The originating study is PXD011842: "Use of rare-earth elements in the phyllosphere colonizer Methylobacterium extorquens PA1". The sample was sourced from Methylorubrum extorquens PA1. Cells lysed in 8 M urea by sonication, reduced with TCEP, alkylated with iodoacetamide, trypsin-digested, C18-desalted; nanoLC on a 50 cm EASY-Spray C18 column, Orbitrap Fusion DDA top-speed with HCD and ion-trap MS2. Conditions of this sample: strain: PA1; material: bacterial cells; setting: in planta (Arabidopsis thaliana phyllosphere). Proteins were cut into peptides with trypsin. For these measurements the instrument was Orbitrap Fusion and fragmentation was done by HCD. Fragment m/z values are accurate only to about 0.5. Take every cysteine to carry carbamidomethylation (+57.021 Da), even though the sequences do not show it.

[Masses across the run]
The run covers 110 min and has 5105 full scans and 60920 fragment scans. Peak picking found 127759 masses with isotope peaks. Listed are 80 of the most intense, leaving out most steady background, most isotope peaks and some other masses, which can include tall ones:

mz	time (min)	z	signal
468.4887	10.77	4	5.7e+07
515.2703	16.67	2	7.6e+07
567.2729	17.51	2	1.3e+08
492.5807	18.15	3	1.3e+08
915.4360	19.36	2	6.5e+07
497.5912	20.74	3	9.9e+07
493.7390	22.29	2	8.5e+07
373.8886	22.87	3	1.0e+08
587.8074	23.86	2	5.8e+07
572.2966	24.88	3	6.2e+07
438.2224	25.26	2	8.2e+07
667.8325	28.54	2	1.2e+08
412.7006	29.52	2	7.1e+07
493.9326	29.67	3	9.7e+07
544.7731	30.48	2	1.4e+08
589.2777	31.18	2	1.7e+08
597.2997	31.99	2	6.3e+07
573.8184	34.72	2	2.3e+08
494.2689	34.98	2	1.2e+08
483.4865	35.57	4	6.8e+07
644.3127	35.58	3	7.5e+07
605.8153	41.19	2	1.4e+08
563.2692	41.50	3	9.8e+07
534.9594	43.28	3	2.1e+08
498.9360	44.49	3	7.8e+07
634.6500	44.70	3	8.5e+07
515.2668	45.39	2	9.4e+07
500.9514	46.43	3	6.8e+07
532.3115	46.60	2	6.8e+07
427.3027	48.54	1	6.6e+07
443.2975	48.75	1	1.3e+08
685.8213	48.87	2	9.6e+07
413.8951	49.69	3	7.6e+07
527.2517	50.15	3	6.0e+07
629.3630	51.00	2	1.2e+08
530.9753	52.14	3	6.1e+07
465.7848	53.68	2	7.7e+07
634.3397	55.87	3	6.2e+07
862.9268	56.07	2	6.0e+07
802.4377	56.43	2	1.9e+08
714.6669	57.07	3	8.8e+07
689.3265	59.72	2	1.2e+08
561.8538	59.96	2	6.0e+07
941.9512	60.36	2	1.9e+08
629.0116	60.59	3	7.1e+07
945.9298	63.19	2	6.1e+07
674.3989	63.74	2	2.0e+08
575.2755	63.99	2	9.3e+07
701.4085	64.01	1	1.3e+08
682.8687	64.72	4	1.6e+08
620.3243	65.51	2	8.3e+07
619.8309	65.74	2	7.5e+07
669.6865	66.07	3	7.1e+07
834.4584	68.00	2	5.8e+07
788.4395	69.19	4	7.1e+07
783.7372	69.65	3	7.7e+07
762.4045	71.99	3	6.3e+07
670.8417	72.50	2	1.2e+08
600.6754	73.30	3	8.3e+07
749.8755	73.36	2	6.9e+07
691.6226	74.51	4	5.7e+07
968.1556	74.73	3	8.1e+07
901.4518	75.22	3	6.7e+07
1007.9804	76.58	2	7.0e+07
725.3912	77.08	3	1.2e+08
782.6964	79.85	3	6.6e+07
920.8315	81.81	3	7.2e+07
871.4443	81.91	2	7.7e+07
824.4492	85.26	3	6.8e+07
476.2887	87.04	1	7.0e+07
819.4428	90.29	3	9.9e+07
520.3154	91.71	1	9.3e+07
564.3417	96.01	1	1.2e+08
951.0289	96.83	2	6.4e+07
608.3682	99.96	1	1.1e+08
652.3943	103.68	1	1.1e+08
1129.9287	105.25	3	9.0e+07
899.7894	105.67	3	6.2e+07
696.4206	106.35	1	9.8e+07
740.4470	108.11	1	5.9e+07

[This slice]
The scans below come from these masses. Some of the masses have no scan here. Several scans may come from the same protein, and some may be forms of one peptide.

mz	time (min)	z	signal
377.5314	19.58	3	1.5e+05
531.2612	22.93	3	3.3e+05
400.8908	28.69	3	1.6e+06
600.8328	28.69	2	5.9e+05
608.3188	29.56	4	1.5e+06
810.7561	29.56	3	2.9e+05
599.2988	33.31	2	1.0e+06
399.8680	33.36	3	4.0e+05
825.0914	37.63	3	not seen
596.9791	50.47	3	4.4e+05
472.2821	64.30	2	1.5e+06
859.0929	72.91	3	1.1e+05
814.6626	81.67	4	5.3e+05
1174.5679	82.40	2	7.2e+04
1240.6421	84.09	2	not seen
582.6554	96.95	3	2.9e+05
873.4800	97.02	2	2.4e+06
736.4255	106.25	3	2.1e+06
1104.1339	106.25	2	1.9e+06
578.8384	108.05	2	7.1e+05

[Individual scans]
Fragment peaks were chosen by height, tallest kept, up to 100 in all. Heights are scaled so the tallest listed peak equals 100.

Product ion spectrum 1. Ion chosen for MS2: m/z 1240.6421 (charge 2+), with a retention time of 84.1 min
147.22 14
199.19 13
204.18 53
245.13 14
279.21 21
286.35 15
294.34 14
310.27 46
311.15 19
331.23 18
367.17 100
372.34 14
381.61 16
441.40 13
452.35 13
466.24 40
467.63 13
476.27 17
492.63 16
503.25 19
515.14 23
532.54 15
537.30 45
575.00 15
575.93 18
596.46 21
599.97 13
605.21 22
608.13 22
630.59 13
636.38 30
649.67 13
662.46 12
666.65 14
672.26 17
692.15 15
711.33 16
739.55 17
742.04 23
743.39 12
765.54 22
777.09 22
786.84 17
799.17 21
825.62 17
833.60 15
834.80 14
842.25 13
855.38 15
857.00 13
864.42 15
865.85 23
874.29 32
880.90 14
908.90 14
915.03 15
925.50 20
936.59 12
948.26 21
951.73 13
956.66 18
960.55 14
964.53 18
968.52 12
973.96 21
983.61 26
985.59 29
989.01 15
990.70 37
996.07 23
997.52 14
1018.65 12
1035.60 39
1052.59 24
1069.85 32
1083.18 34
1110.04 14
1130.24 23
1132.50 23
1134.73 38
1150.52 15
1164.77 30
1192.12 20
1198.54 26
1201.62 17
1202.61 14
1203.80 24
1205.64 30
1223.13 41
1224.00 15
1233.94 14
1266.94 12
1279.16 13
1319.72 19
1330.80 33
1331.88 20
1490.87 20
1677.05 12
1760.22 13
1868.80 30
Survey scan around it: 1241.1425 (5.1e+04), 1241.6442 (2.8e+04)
Best hit: ITLIATGGEM(ox)FPDQPGTVVAVYGK (probable, 90%)
Source protein: ABC-type nitrate/sulfonate/bicarbonate transport systems periplasmic components-like protein (Mchl_4846, B7KSE4, Methylorubrum extorquens)
Fragment assignments:
- y1+, 147.22
- y2+, 204.18
- y3+, 367.17
- y4+, 466.24
- y5+, 537.30
- y6+, 636.38
- y10+, 990.70
- y13+, 1330.80
- y14++, 739.55
- b4+, 441.40
- b11+, 1150.52
- b14+, 1490.87
- b3-H2O+, 310.27
- b10-H2O+, 985.59
- b11-H2O+, 1132.50
- y13+ 13C, 1331.88

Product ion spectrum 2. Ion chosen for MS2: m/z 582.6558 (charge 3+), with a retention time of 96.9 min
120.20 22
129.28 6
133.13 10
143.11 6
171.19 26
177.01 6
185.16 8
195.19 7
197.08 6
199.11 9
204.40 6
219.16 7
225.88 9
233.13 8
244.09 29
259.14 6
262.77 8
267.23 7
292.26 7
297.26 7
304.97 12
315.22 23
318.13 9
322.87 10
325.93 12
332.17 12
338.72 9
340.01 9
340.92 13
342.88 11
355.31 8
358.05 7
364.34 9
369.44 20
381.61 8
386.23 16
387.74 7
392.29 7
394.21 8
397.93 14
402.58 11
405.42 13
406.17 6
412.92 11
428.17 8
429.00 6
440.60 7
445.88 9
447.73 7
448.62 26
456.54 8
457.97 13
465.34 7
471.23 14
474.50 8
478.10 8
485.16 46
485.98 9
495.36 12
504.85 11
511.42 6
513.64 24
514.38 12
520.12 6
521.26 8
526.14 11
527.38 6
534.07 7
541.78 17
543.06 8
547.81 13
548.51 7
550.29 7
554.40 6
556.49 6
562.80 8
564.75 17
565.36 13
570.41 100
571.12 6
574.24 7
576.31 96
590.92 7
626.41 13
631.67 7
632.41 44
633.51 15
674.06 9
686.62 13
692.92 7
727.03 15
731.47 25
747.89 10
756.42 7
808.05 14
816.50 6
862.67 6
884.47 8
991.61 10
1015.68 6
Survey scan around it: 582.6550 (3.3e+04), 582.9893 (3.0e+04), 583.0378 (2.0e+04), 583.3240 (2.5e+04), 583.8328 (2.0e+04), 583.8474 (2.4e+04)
Best hit: VVAATAIEEMVFVAAPK (confident, 99%)
Source protein: ABC-type nitrate/sulfonate/bicarbonate transport systems periplasmic components-like protein (Mchl_4846, B7KSE4, Methylorubrum extorquens)
Fragment assignments:
- y2+, 244.09
- y3+, 315.22
- y4+, 386.23
- y5+, 485.16
- y6+, 632.41
- y7+, 731.47
- y9+, 991.61
- b2+, 199.11
- b7+, 626.41
- b9+, 884.47
- b10+, 1015.68
- b6-H2O+, 495.36
- a2+, 171.19
- F immonium, 120.20
- y5+ 13C, 485.98
- y6+ 13C, 633.51

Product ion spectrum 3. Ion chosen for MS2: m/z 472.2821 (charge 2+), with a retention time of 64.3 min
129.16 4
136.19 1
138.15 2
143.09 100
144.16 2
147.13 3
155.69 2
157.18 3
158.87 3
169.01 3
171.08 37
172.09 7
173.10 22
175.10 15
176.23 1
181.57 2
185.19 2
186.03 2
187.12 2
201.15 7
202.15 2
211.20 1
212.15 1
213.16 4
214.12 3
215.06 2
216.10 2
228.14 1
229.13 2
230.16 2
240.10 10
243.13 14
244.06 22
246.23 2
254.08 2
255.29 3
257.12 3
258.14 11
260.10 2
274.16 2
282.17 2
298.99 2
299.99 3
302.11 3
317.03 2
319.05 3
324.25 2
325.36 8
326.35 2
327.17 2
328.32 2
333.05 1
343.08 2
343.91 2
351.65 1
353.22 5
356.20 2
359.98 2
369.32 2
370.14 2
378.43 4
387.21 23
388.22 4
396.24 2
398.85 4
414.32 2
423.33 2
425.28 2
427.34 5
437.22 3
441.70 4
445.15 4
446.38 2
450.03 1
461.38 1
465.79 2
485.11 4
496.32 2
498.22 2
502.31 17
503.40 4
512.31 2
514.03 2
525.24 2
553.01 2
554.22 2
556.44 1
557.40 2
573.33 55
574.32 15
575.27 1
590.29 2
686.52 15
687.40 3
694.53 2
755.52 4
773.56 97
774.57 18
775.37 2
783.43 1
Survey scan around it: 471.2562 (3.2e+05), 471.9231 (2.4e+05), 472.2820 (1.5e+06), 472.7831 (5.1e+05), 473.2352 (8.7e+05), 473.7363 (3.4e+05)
Best hit: AVSLADLVR (confident, 99%)
Source protein: Uncharacterized protein (TK0001_3711, A0A2N9ASQ8, Methylorubrum extorquens)
Fragment assignments:
- y1+, 175.10
- y4+, 502.31
- y5+, 573.33
- y6+, 686.52
- y7+, 773.56
- b2+, 171.08
- b3+, 258.14
- y1-H2O+, 157.18
- y2-NH3+, 257.12
- y3-H2O+, 369.32
- y7-H2O+, 755.52
- b3-H2O+, 240.10
- b4-H2O+, 353.22
- a2+, 143.09
- y3+ or y7++, 387.21
- y4+ 13C, 503.40
- y5+ 13C, 574.32
- y6+ 13C, 687.40
- y7+ 13C, 774.57

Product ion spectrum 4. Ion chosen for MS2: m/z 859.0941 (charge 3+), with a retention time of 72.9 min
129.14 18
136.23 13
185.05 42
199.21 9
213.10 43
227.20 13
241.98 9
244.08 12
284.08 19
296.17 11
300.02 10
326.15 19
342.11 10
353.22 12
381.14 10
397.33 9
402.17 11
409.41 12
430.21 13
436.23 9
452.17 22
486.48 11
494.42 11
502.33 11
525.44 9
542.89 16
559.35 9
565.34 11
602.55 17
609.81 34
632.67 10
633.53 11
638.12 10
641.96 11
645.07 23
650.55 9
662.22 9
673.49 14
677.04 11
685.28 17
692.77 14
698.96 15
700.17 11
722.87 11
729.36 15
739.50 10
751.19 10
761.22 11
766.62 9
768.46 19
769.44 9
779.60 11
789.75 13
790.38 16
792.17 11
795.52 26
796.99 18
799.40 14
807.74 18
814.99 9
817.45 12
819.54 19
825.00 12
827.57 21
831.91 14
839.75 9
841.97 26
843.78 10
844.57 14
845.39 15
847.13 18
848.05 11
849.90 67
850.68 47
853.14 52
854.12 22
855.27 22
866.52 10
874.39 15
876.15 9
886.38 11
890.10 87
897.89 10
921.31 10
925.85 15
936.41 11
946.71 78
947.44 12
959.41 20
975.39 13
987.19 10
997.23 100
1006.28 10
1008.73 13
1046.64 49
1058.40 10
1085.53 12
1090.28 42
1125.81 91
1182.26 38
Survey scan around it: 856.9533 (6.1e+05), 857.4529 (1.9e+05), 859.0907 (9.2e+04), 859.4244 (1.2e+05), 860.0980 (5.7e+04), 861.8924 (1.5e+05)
Best hit: VLIASVTLAETSGDAEADEWDRAR (confident, 99%)
Source protein: Uncharacterized protein (TK0001_3711, A0A2N9ASQ8, Methylorubrum extorquens)
Fragment assignments:
- y3+, 402.17
- y7+, 947.44
- y10++, 609.81
- y13++, 739.50
- y14++, 789.75
- y16++, 890.10
- y17++, 946.71
- y18++, 997.23
- y19++, 1046.64
- y20++, 1090.28
- y21++, 1125.81
- y22++, 1182.26
- b2+, 213.10
- b3+, 326.15
- b4+, 397.33
- b17++, 814.99
- a2+, 185.05
- parent-H2O+++, 853.14

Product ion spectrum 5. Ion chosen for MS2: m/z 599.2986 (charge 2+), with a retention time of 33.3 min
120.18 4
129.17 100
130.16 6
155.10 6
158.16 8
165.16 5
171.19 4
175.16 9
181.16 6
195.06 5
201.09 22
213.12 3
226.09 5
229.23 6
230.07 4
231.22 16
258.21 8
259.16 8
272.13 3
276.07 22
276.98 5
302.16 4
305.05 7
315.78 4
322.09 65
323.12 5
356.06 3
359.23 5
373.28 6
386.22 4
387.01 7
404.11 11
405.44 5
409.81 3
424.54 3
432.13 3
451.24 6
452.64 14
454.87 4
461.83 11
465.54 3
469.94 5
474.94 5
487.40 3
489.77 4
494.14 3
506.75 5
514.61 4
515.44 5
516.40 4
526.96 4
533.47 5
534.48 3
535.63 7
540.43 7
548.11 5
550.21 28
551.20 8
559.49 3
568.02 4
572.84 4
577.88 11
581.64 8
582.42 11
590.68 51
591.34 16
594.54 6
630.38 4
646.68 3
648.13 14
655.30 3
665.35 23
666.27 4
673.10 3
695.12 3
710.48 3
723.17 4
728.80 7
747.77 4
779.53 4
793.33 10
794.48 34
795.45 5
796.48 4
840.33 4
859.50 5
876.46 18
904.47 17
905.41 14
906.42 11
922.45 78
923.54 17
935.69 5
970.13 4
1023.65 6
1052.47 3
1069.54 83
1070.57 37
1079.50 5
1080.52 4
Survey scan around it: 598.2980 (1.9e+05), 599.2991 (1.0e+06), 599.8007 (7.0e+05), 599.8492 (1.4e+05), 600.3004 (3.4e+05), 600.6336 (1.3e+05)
Best hit: KFQEDVEFR (confident, 99%)
Source protein: Cell division coordinator CpoB (ybgF, A0AAX3WMS9, Methylorubrum extorquens)
Fragment assignments:
- y1+, 175.16
- y2+, 322.09
- y3+, 451.24
- y4+, 550.21
- y5+, 665.35
- y6+, 794.48
- y7+, 922.45
- y7++, 461.83
- y8+, 1069.54
- b2+, 276.07
- b3+, 404.11
- b5+, 648.13
- b7+, 876.46
- y1-NH3+, 158.16
- y7-H2O+, 904.47
- y7-H2O++, 452.64
- y8-NH3+, 1052.47
- b2-H2O+, 258.21
- b3-H2O+, 386.22
- parent-H2O++, 590.68
- F immonium, 120.18
- y4+ 13C, 551.20
- y5+ 13C, 666.27
- y6+ 13C, 795.45
- y7+ 13C, 923.54
- y8+ 13C, 1070.57

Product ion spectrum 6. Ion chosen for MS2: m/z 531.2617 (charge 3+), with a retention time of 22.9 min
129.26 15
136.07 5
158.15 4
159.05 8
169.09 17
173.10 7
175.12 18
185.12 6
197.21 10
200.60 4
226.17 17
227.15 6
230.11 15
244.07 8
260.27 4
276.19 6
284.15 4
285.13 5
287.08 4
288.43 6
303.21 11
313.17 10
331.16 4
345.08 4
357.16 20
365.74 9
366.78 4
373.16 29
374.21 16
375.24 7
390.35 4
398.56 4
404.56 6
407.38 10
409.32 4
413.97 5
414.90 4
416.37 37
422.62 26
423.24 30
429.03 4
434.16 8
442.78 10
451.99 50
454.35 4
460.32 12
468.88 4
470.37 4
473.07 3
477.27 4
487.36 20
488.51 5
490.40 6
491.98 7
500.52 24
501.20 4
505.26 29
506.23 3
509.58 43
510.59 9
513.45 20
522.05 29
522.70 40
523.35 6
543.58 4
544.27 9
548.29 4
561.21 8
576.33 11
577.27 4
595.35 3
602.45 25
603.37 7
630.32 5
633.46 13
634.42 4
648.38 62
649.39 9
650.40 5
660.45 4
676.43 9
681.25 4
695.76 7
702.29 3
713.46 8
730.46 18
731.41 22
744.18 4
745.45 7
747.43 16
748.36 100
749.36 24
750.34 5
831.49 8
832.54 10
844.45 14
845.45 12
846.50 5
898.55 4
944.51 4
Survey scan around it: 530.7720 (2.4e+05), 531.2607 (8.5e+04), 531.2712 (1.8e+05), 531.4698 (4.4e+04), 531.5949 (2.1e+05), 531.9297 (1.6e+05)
Best hit: RGYGAAGDPVSTSPKE (confident, 99%)
Source protein: Uncharacterized protein (TK0001_3711, A0A2N9ASQ8, Methylorubrum extorquens)
Fragment assignments:
- y2+, 276.19
- y3+, 373.16
- y4+, 460.32
- y5+, 561.21
- y6+, 648.38
- y7+, 747.43
- y8+, 844.45
- b4+, 434.16
- b5+, 505.26
- b6+, 576.33
- b7+, 633.46
- b8+, 748.36
- b10+, 944.51
- y6-H2O+, 630.32
- y11++ or y5-NH3+, 544.27
- Y immonium, 136.07
- b5+ 13C, 506.23
- b6+ 13C, 577.27
- b7+ 13C, 634.42
- y6+ 13C, 649.39
- b8+ 13C, 749.36

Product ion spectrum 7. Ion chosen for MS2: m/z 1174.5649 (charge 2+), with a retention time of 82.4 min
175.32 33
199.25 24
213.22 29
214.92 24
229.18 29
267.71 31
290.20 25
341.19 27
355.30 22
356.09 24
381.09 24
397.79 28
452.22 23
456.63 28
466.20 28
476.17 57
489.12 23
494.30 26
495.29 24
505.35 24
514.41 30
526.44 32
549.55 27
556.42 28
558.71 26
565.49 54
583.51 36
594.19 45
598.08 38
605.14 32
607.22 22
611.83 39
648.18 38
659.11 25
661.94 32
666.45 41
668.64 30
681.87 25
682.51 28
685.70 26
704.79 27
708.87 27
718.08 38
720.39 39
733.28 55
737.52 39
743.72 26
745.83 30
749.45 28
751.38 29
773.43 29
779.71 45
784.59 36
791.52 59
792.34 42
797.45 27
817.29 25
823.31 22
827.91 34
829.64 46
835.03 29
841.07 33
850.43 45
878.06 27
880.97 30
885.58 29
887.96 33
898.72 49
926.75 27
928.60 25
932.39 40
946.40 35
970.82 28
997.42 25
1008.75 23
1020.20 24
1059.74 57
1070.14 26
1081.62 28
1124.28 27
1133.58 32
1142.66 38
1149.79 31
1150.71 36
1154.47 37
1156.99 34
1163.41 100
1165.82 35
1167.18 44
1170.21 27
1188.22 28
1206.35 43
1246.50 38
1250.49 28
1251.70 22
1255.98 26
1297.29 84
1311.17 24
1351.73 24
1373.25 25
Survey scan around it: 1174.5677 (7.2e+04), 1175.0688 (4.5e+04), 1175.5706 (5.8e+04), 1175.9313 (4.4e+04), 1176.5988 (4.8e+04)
Relative to scan 4, this peptide measures about 227.15 Da lighter. Recurring here: that scan's b2+. Shifted by that mass: scan 4's y3+ to 175.32 (y1+ here), y7+ to 720.39 (y5+ here).
Best hit: VLIASVTLAETSGDAEADEWDR (confident, 99%)
Source protein: Uncharacterized protein (TK0001_3711, A0A2N9ASQ8, Methylorubrum extorquens)
Fragment assignments:
- y1+, 175.32
- y2+, 290.20
- y3+, 476.17
- y4+, 605.14
- y5+, 720.39
- y6+, 791.52
- y10+, 1163.41
- y11+, 1250.49
- y12+, 1351.73
- b2+, 213.22
- b6+, 583.51
- b8+, 797.45
- b10+, 997.42
- y6-H2O+, 773.43
- b5-H2O+, 466.20
- b7-H2O+, 666.45
- parent-H2O++, 1165.82

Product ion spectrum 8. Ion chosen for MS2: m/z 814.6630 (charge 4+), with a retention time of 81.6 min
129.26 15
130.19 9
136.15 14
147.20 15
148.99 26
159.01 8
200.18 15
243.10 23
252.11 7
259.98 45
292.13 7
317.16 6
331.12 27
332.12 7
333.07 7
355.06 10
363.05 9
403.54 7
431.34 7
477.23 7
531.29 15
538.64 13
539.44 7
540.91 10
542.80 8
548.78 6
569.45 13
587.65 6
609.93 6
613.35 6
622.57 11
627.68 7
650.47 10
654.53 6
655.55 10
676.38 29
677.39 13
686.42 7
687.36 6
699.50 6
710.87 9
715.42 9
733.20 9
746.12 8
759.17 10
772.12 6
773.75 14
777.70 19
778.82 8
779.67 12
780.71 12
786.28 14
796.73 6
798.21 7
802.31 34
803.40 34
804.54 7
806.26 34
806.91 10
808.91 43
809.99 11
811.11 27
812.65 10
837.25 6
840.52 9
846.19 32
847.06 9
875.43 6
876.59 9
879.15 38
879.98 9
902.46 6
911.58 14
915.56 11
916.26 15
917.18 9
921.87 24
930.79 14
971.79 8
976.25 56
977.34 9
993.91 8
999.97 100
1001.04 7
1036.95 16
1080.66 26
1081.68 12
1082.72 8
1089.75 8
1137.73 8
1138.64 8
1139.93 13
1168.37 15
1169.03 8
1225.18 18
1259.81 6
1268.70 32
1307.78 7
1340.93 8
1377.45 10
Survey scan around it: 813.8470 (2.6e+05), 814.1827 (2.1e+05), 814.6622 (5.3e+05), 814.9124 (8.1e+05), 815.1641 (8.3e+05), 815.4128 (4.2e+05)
Best hit: MQAYQVSIGTLDKEAPTDGLFDAKPFDAVK (confident, 99%)
Source protein: ABC-type nitrate/sulfonate/bicarbonate transport systems periplasmic components-like protein (Mchl_4846, B7KSE4, Methylorubrum extorquens)
Fragment assignments:
- y1+, 147.20
- y3+, 317.16
- y3++, 159.01
- y6+, 676.38
- y8+, 875.43
- y10+, 1137.73
- y10++, 569.45
- y15++, 811.11
- y21++, 1139.93
- y22++, 1168.37
- y25+++, 879.15
- y27+++, 976.25
- y28+++, 999.97
- b2+, 259.98
- b3+, 331.12
- b2-NH3+, 243.10
- b4-NH3+, 477.23
- y16++ or y24+++, 846.19
- Y immonium, 136.15
- y6+ 13C, 677.39
- y10+ 13C, 1138.64

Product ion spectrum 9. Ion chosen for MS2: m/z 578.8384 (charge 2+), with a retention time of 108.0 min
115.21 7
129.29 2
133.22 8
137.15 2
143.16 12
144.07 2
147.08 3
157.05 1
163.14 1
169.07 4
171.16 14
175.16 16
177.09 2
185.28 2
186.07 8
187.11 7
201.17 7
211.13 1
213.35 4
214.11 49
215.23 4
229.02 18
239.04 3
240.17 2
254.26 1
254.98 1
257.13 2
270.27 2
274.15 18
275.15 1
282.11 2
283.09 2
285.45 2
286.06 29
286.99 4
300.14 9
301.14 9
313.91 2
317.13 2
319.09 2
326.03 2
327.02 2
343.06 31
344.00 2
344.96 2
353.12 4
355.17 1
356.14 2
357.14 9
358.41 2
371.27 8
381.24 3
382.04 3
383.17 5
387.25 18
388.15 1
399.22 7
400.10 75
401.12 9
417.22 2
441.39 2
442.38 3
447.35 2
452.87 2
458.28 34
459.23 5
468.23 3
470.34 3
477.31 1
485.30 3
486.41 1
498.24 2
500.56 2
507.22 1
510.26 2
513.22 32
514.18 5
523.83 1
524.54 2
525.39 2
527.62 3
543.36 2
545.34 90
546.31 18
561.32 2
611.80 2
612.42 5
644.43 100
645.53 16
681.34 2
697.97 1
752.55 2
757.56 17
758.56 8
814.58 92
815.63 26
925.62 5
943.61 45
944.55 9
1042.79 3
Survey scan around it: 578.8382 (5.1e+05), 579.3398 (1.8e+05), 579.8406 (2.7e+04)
Best hit: (carb)-AVEGLVSALVR (probable, 85%)
Source protein: ABC-type nitrate/sulfonate/bicarbonate transport systems periplasmic components-like protein (Mchl_4846, B7KSE4, Methylorubrum extorquens)
Fragment assignments:
- y1+, 175.16
- y2+, 274.15
- y3+, 387.25
- y4+, 458.28
- y5+, 545.34
- y6+, 644.43
- y7+, 757.56
- y8+, 814.58
- y9+, 943.61
- b2+, 214.11
- b3+, 343.06
- b4+, 400.10
- b5+, 513.22
- b6+, 612.42
- y9-H2O+, 925.62
- b4-NH3+, 383.17
- b7-H2O+, 681.34
- a2+, 186.07
- a5+, 485.30
- y3+ 13C, 388.15
- b4+ 13C, 401.12
- y4+ 13C, 459.23
- b5+ 13C, 514.18
- y5+ 13C, 546.31
- y6+ 13C, 645.53
- y7+ 13C, 758.56
- y8+ 13C, 815.63
- y9+ 13C, 944.55

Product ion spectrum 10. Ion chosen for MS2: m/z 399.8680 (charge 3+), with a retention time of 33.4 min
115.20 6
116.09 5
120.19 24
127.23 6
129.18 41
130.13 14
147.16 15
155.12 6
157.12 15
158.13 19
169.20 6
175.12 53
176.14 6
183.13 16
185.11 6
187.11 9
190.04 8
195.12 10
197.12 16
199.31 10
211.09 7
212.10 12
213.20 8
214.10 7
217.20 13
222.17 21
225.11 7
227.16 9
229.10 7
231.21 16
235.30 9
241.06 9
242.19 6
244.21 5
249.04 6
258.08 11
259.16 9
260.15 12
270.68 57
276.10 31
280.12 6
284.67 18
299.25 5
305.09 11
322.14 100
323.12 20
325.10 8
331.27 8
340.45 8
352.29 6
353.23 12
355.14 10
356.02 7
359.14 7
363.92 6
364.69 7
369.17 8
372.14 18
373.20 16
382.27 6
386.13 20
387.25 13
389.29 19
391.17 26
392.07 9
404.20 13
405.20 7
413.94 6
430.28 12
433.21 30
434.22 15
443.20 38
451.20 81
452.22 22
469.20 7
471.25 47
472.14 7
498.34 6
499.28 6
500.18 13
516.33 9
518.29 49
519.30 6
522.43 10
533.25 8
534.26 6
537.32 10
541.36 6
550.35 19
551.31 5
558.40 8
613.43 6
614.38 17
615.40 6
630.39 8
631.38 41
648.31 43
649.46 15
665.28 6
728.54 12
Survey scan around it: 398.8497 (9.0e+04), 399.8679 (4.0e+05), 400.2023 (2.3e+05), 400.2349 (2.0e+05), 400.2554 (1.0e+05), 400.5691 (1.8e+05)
Same neutral mass as scan 5, in a different charge state and at about the same time. Shared peaks include that scan's b3+, b5+, y1+, y2+, y3+, y4+ and y5+.
Best hit: KFQEDVEFR (confident, 99%)
Source protein: Cell division coordinator CpoB (ybgF, A0AAX3WMS9, Methylorubrum extorquens)
Fragment assignments:
- y1+, 175.12
- y2+, 322.14
- y3+, 451.20
- y4+, 550.35
- y5+, 665.28
- b3+, 404.20
- b4+, 533.25
- b5+, 648.31
- y1-H2O+, 157.12
- y1-NH3+, 158.13
- y3-H2O+, 433.21
- b4-H2O++ or b2-H2O+, 258.08
- b2+ or y4++, 276.10
- F immonium, 120.19
- y3+ 13C, 452.22
- y4+ 13C, 551.31
- b5+ 13C, 649.46

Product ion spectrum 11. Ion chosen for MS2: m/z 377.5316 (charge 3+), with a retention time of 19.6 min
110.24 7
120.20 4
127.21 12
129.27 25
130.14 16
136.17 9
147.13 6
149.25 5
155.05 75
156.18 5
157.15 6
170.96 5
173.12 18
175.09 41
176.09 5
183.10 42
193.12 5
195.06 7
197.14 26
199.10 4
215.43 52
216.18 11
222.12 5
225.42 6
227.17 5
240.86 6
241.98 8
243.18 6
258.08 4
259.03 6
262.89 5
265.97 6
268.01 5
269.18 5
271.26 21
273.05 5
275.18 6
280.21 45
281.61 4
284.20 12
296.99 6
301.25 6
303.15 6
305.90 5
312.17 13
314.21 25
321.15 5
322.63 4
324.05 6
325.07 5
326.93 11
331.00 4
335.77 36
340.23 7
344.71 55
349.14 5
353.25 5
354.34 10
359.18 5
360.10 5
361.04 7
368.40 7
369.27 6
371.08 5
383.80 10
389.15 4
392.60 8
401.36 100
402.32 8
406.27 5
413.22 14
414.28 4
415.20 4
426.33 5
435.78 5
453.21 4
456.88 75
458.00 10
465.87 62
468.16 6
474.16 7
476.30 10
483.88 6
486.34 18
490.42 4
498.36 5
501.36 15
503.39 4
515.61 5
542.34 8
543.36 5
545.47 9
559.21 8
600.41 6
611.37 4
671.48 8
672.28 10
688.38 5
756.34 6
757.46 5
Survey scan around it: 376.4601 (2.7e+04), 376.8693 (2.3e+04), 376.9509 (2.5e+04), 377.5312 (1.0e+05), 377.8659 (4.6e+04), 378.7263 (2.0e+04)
Best hit: EAELEEVRR (confident, 99%)
Source protein: Sec-independent protein translocase protein TatB (tatB, A0A1S1P255, Methylorubrum extorquens)
Fragment assignments:
- y1+, 175.09
- y4+, 559.21
- y4++, 280.21
- y5+, 688.38
- y5++, 344.71
- y6++, 401.36
- y7++, 465.87
- y8++, 501.36
- y2-NH3+, 314.21
- y3-NH3+, 413.22
- y4-H2O++, 271.26
- b2-H2O+, 183.10
- b3-H2O+, 312.17
- a2+, 173.12
- y3-NH3+ 13C, 414.28

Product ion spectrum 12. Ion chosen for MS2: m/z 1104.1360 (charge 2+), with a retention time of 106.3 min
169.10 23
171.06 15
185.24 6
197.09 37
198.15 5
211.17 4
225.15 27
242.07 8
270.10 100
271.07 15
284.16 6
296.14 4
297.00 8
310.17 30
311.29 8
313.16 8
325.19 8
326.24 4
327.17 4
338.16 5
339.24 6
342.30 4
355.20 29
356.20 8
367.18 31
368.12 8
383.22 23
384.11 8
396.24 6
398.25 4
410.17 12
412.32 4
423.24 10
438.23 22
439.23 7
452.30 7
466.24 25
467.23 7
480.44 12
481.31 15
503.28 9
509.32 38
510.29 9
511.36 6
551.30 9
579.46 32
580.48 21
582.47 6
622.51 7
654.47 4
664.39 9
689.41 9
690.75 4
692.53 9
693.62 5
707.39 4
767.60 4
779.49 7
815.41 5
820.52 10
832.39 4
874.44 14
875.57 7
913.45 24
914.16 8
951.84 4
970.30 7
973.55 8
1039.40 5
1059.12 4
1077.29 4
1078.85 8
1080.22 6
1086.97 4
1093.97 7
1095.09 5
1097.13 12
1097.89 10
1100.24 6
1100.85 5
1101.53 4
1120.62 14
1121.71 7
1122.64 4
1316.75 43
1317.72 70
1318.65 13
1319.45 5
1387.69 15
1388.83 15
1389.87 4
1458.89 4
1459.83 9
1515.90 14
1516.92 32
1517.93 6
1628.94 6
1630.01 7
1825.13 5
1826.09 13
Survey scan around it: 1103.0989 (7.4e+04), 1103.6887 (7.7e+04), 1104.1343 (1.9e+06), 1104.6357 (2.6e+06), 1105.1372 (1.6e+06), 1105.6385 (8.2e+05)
Best hit: IGVIPVIGAAPVFVANGEGWLK (confident, 99%)
Source protein: ABC-type nitrate/sulfonate/bicarbonate transport systems periplasmic components-like protein (Mchl_4846, B7KSE4, Methylorubrum extorquens)
Fragment assignments:
- y4+, 503.28
- y6+, 689.41
- y8+, 874.44
- y9+, 973.55
- y10+, 1120.62
- y12+, 1316.75
- y13+, 1387.69
- y14+, 1458.89
- y15+, 1515.90
- y16+, 1628.94
- y18+, 1825.13
- y18++, 913.45
- b2+, 171.06
- b3+, 270.10
- b4+, 383.22
- b5+, 480.44
- b6+, 579.46
- b7+, 692.53
- b9+, 820.52
- a4+, 355.20
- a5+, 452.30
- a6+, 551.30
- a7+, 664.39
- a3+ or y2-H2O+, 242.07
- b4+ 13C, 384.11
- y8+ 13C, 875.57
- y10+ 13C, 1121.71
- y13+ 13C, 1388.83
- y16+ 13C, 1630.01

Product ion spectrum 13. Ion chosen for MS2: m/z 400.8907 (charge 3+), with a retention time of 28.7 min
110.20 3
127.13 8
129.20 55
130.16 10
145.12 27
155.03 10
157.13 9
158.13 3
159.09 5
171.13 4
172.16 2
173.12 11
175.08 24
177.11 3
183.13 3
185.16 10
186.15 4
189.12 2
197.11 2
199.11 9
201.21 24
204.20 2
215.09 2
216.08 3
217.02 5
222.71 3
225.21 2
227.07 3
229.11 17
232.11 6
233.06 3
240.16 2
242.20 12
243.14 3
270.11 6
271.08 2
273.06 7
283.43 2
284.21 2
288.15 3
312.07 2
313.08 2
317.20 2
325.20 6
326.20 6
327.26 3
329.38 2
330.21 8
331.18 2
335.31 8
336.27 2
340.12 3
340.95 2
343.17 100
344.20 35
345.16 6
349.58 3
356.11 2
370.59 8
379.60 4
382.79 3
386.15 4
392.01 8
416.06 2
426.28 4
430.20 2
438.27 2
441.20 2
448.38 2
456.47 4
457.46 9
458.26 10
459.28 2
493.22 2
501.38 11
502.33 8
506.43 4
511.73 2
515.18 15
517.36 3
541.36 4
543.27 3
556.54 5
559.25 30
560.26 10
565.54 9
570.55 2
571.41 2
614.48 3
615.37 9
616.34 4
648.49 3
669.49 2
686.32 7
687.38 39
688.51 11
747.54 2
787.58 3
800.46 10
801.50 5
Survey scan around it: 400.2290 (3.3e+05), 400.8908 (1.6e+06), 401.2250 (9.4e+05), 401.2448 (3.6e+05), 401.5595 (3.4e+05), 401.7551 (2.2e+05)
Best hit: ATDLLKTDPAR (confident, 99%)
Source protein: ABC-type nitrate/sulfonate/bicarbonate transport systems periplasmic components-like protein (Mchl_4846, B7KSE4, Methylorubrum extorquens)
Fragment assignments:
- y1+, 175.08
- y3+, 343.17
- y4+, 458.26
- y5+, 559.25
- y6+, 687.38
- y7+, 800.46
- y8++, 457.46
- y9++, 515.18
- y10++, 565.54
- b2+, 173.12
- b3+, 288.15
- b4++, 201.21
- y1-H2O+, 157.13
- y2-NH3+, 229.11
- b2-H2O+, 155.03
- b3-H2O+, 270.11
- a2+, 145.12
- y4+ 13C, 459.28
- y5+ 13C, 560.26
- y6+ 13C, 688.51
- y7+ 13C, 801.50

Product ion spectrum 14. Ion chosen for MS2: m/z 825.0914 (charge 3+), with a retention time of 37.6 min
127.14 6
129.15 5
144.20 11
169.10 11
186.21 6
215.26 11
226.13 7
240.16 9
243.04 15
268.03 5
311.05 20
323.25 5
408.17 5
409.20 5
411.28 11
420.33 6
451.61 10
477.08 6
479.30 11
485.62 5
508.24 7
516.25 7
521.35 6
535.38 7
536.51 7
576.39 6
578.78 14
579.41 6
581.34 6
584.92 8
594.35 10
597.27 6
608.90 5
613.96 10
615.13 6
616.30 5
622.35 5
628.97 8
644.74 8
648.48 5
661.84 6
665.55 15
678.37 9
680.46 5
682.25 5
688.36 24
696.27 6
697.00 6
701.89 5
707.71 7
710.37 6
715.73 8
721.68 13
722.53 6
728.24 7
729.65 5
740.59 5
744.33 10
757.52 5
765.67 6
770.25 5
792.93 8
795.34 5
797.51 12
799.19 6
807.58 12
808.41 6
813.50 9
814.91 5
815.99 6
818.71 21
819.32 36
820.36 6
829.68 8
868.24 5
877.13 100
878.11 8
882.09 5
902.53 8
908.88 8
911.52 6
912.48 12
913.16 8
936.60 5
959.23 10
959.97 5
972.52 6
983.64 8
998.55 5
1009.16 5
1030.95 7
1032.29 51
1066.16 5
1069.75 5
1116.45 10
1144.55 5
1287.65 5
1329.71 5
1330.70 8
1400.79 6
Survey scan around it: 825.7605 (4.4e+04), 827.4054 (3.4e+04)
Best hit: none found

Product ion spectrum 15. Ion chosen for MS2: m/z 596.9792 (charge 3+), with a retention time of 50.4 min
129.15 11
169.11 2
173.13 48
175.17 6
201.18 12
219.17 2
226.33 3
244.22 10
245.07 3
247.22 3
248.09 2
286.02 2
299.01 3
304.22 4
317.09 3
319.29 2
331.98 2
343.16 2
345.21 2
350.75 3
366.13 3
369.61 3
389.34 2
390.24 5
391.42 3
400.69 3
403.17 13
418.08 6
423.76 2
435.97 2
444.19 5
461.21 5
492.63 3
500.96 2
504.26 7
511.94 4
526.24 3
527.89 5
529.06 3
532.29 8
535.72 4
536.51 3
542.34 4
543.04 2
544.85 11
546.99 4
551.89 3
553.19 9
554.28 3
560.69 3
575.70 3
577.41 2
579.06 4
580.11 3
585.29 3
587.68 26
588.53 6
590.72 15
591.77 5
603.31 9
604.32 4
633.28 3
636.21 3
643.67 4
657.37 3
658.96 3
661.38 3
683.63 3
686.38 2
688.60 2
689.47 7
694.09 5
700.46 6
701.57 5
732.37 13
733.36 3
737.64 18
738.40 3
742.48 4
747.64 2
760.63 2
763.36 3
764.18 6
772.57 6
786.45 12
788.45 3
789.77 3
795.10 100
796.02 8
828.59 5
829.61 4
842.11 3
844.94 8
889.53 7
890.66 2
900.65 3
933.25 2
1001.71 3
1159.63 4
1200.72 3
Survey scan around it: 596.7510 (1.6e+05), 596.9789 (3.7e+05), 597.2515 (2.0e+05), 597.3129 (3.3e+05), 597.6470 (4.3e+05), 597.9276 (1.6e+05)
Best hit: TVDSARPTFNPVDTIR (confident, 99%)
Source protein: Sec-independent protein translocase protein TatB (tatB, A0A1S1P255, Methylorubrum extorquens)
Fragment assignments:
- y1+, 175.17
- y3+, 389.34
- y4+, 504.26
- y5+, 603.31
- y6+, 700.46
- y10+, 1159.63
- y13++, 737.64
- y14++, 795.10
- b2+, 201.18
- b4+, 403.17
- a2+, 173.13
- y5+ 13C, 604.32

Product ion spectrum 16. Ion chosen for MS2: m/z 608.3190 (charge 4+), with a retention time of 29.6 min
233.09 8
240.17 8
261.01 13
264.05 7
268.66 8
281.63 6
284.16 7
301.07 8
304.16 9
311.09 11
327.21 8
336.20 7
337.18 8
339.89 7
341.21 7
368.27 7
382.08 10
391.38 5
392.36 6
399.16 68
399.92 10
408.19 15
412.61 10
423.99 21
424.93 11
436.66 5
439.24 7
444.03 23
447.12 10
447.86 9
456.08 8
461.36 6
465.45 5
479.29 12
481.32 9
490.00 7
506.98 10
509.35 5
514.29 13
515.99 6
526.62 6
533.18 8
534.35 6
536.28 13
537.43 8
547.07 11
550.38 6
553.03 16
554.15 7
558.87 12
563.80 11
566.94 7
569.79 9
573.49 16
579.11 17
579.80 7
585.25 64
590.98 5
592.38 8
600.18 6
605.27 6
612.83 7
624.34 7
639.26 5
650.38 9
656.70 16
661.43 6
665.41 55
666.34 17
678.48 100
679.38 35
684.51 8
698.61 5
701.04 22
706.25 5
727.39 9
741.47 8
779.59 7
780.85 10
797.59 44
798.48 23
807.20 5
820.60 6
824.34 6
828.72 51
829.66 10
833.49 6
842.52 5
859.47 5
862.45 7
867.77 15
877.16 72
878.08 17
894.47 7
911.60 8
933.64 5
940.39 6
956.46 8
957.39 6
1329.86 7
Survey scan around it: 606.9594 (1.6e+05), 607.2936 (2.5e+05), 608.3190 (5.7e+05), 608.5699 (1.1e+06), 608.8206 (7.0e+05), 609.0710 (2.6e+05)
Best hit: KAPAPAAAPPSAAPYGTNPGEGRPGK (confident, 99%)
Source protein: Cell division coordinator CpoB (ybgF, A0AAX3WMS9, Methylorubrum extorquens)
Fragment assignments:
- y3+, 301.07
- y5+, 514.29
- y8+, 797.59
- y8++, 399.16
- y9+, 911.60
- y13+, 1329.86
- y13++, 665.41
- y13+++, 444.03
- y17++, 828.72
- y17+++, 553.03
- y18++, 877.16
- y18+++, 585.25
- b4+, 368.27
- b5+, 465.45
- b6+, 536.28
- b6++, 268.66
- b7++, 304.16
- b8+, 678.48
- y3-NH3+, 284.16
- y15-H2O++, 727.39
- b8-NH3+, 661.43
- y10++ or b12-H2O++, 506.98
- y14++ or b16-H2O++, 701.04
- b8+ 13C, 679.38
- y8+ 13C, 798.48

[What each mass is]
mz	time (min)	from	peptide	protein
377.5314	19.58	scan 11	EAELEEVRR	tatB
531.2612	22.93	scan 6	RGYGAAGDPVSTSPKE	Uncharacterized protein (A0A2N9ASQ8)
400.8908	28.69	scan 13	ATDLLKTDPAR	ABC-type nitrate/sulfonate/bicarbonate transport systems periplasmic components-like protein (B7KSE4)
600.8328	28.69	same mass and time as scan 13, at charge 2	ATDLLKTDPAR	ABC-type nitrate/sulfonate/bicarbonate transport systems periplasmic components-like protein (B7KSE4)
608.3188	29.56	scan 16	KAPAPAAAPPSAAPYGTNPGEGRPGK	ybgF
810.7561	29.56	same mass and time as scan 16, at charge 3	KAPAPAAAPPSAAPYGTNPGEGRPGK	ybgF
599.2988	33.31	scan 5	KFQEDVEFR	ybgF
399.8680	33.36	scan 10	KFQEDVEFR	ybgF
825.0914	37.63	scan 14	unlabelled	-
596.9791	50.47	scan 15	TVDSARPTFNPVDTIR	tatB
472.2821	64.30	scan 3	AVSLADLVR	Uncharacterized protein (A0A2N9ASQ8)
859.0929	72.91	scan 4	VLIASVTLAETSGDAEADEWDRAR	Uncharacterized protein (A0A2N9ASQ8)
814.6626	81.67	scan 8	MQAYQVSIGTLDKEAPTDGLFDAKPFDAVK	ABC-type nitrate/sulfonate/bicarbonate transport systems periplasmic components-like protein (B7KSE4)
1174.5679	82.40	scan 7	VLIASVTLAETSGDAEADEWDR	Uncharacterized protein (A0A2N9ASQ8)
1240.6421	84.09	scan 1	ITLIATGGEM(ox)FPDQPGTVVAVYGK	ABC-type nitrate/sulfonate/bicarbonate transport systems periplasmic components-like protein (B7KSE4)
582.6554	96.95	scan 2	VVAATAIEEMVFVAAPK	ABC-type nitrate/sulfonate/bicarbonate transport systems periplasmic components-like protein (B7KSE4)
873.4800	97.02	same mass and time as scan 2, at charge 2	VVAATAIEEMVFVAAPK	ABC-type nitrate/sulfonate/bicarbonate transport systems periplasmic components-like protein (B7KSE4)
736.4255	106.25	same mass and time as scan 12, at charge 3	IGVIPVIGAAPVFVANGEGWLK	ABC-type nitrate/sulfonate/bicarbonate transport systems periplasmic components-like protein (B7KSE4)
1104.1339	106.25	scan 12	IGVIPVIGAAPVFVANGEGWLK	ABC-type nitrate/sulfonate/bicarbonate transport systems periplasmic components-like protein (B7KSE4)
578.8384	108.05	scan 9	(carb)-AVEGLVSALVR	ABC-type nitrate/sulfonate/bicarbonate transport systems periplasmic components-like protein (B7KSE4)

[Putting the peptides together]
- Scans 1, 2, 8, 9, 12 and 13: 6 peptides of ABC-type nitrate/sulfonate/bicarbonate transport systems periplasmic components-like protein (Mchl_4846, B7KSE4, Methylorubrum extorquens). These scans cover residues 34-55, 103-119, 214-237, 245-266 and 310-339 of its 341 residues.
- Scans 3, 4, 6 and 7: 4 peptides of Uncharacterized protein (TK0001_3711, A0A2N9ASQ8, Methylorubrum extorquens). These scans cover residues 2-10, 61-84 and 111-126 of its 126 residues.
- Scans 5, 10 and 16: 2 peptides of Cell division coordinator CpoB (ybgF, A0AAX3WMS9, Methylorubrum extorquens). These scans cover residues 65-73 and 87-112 of its 341 residues.
- Scans 11 and 15: 2 peptides of Sec-independent protein translocase protein TatB (tatB, A0A1S1P255, Methylorubrum extorquens). These scans cover residues 56-64 and 72-87 of its 153 residues.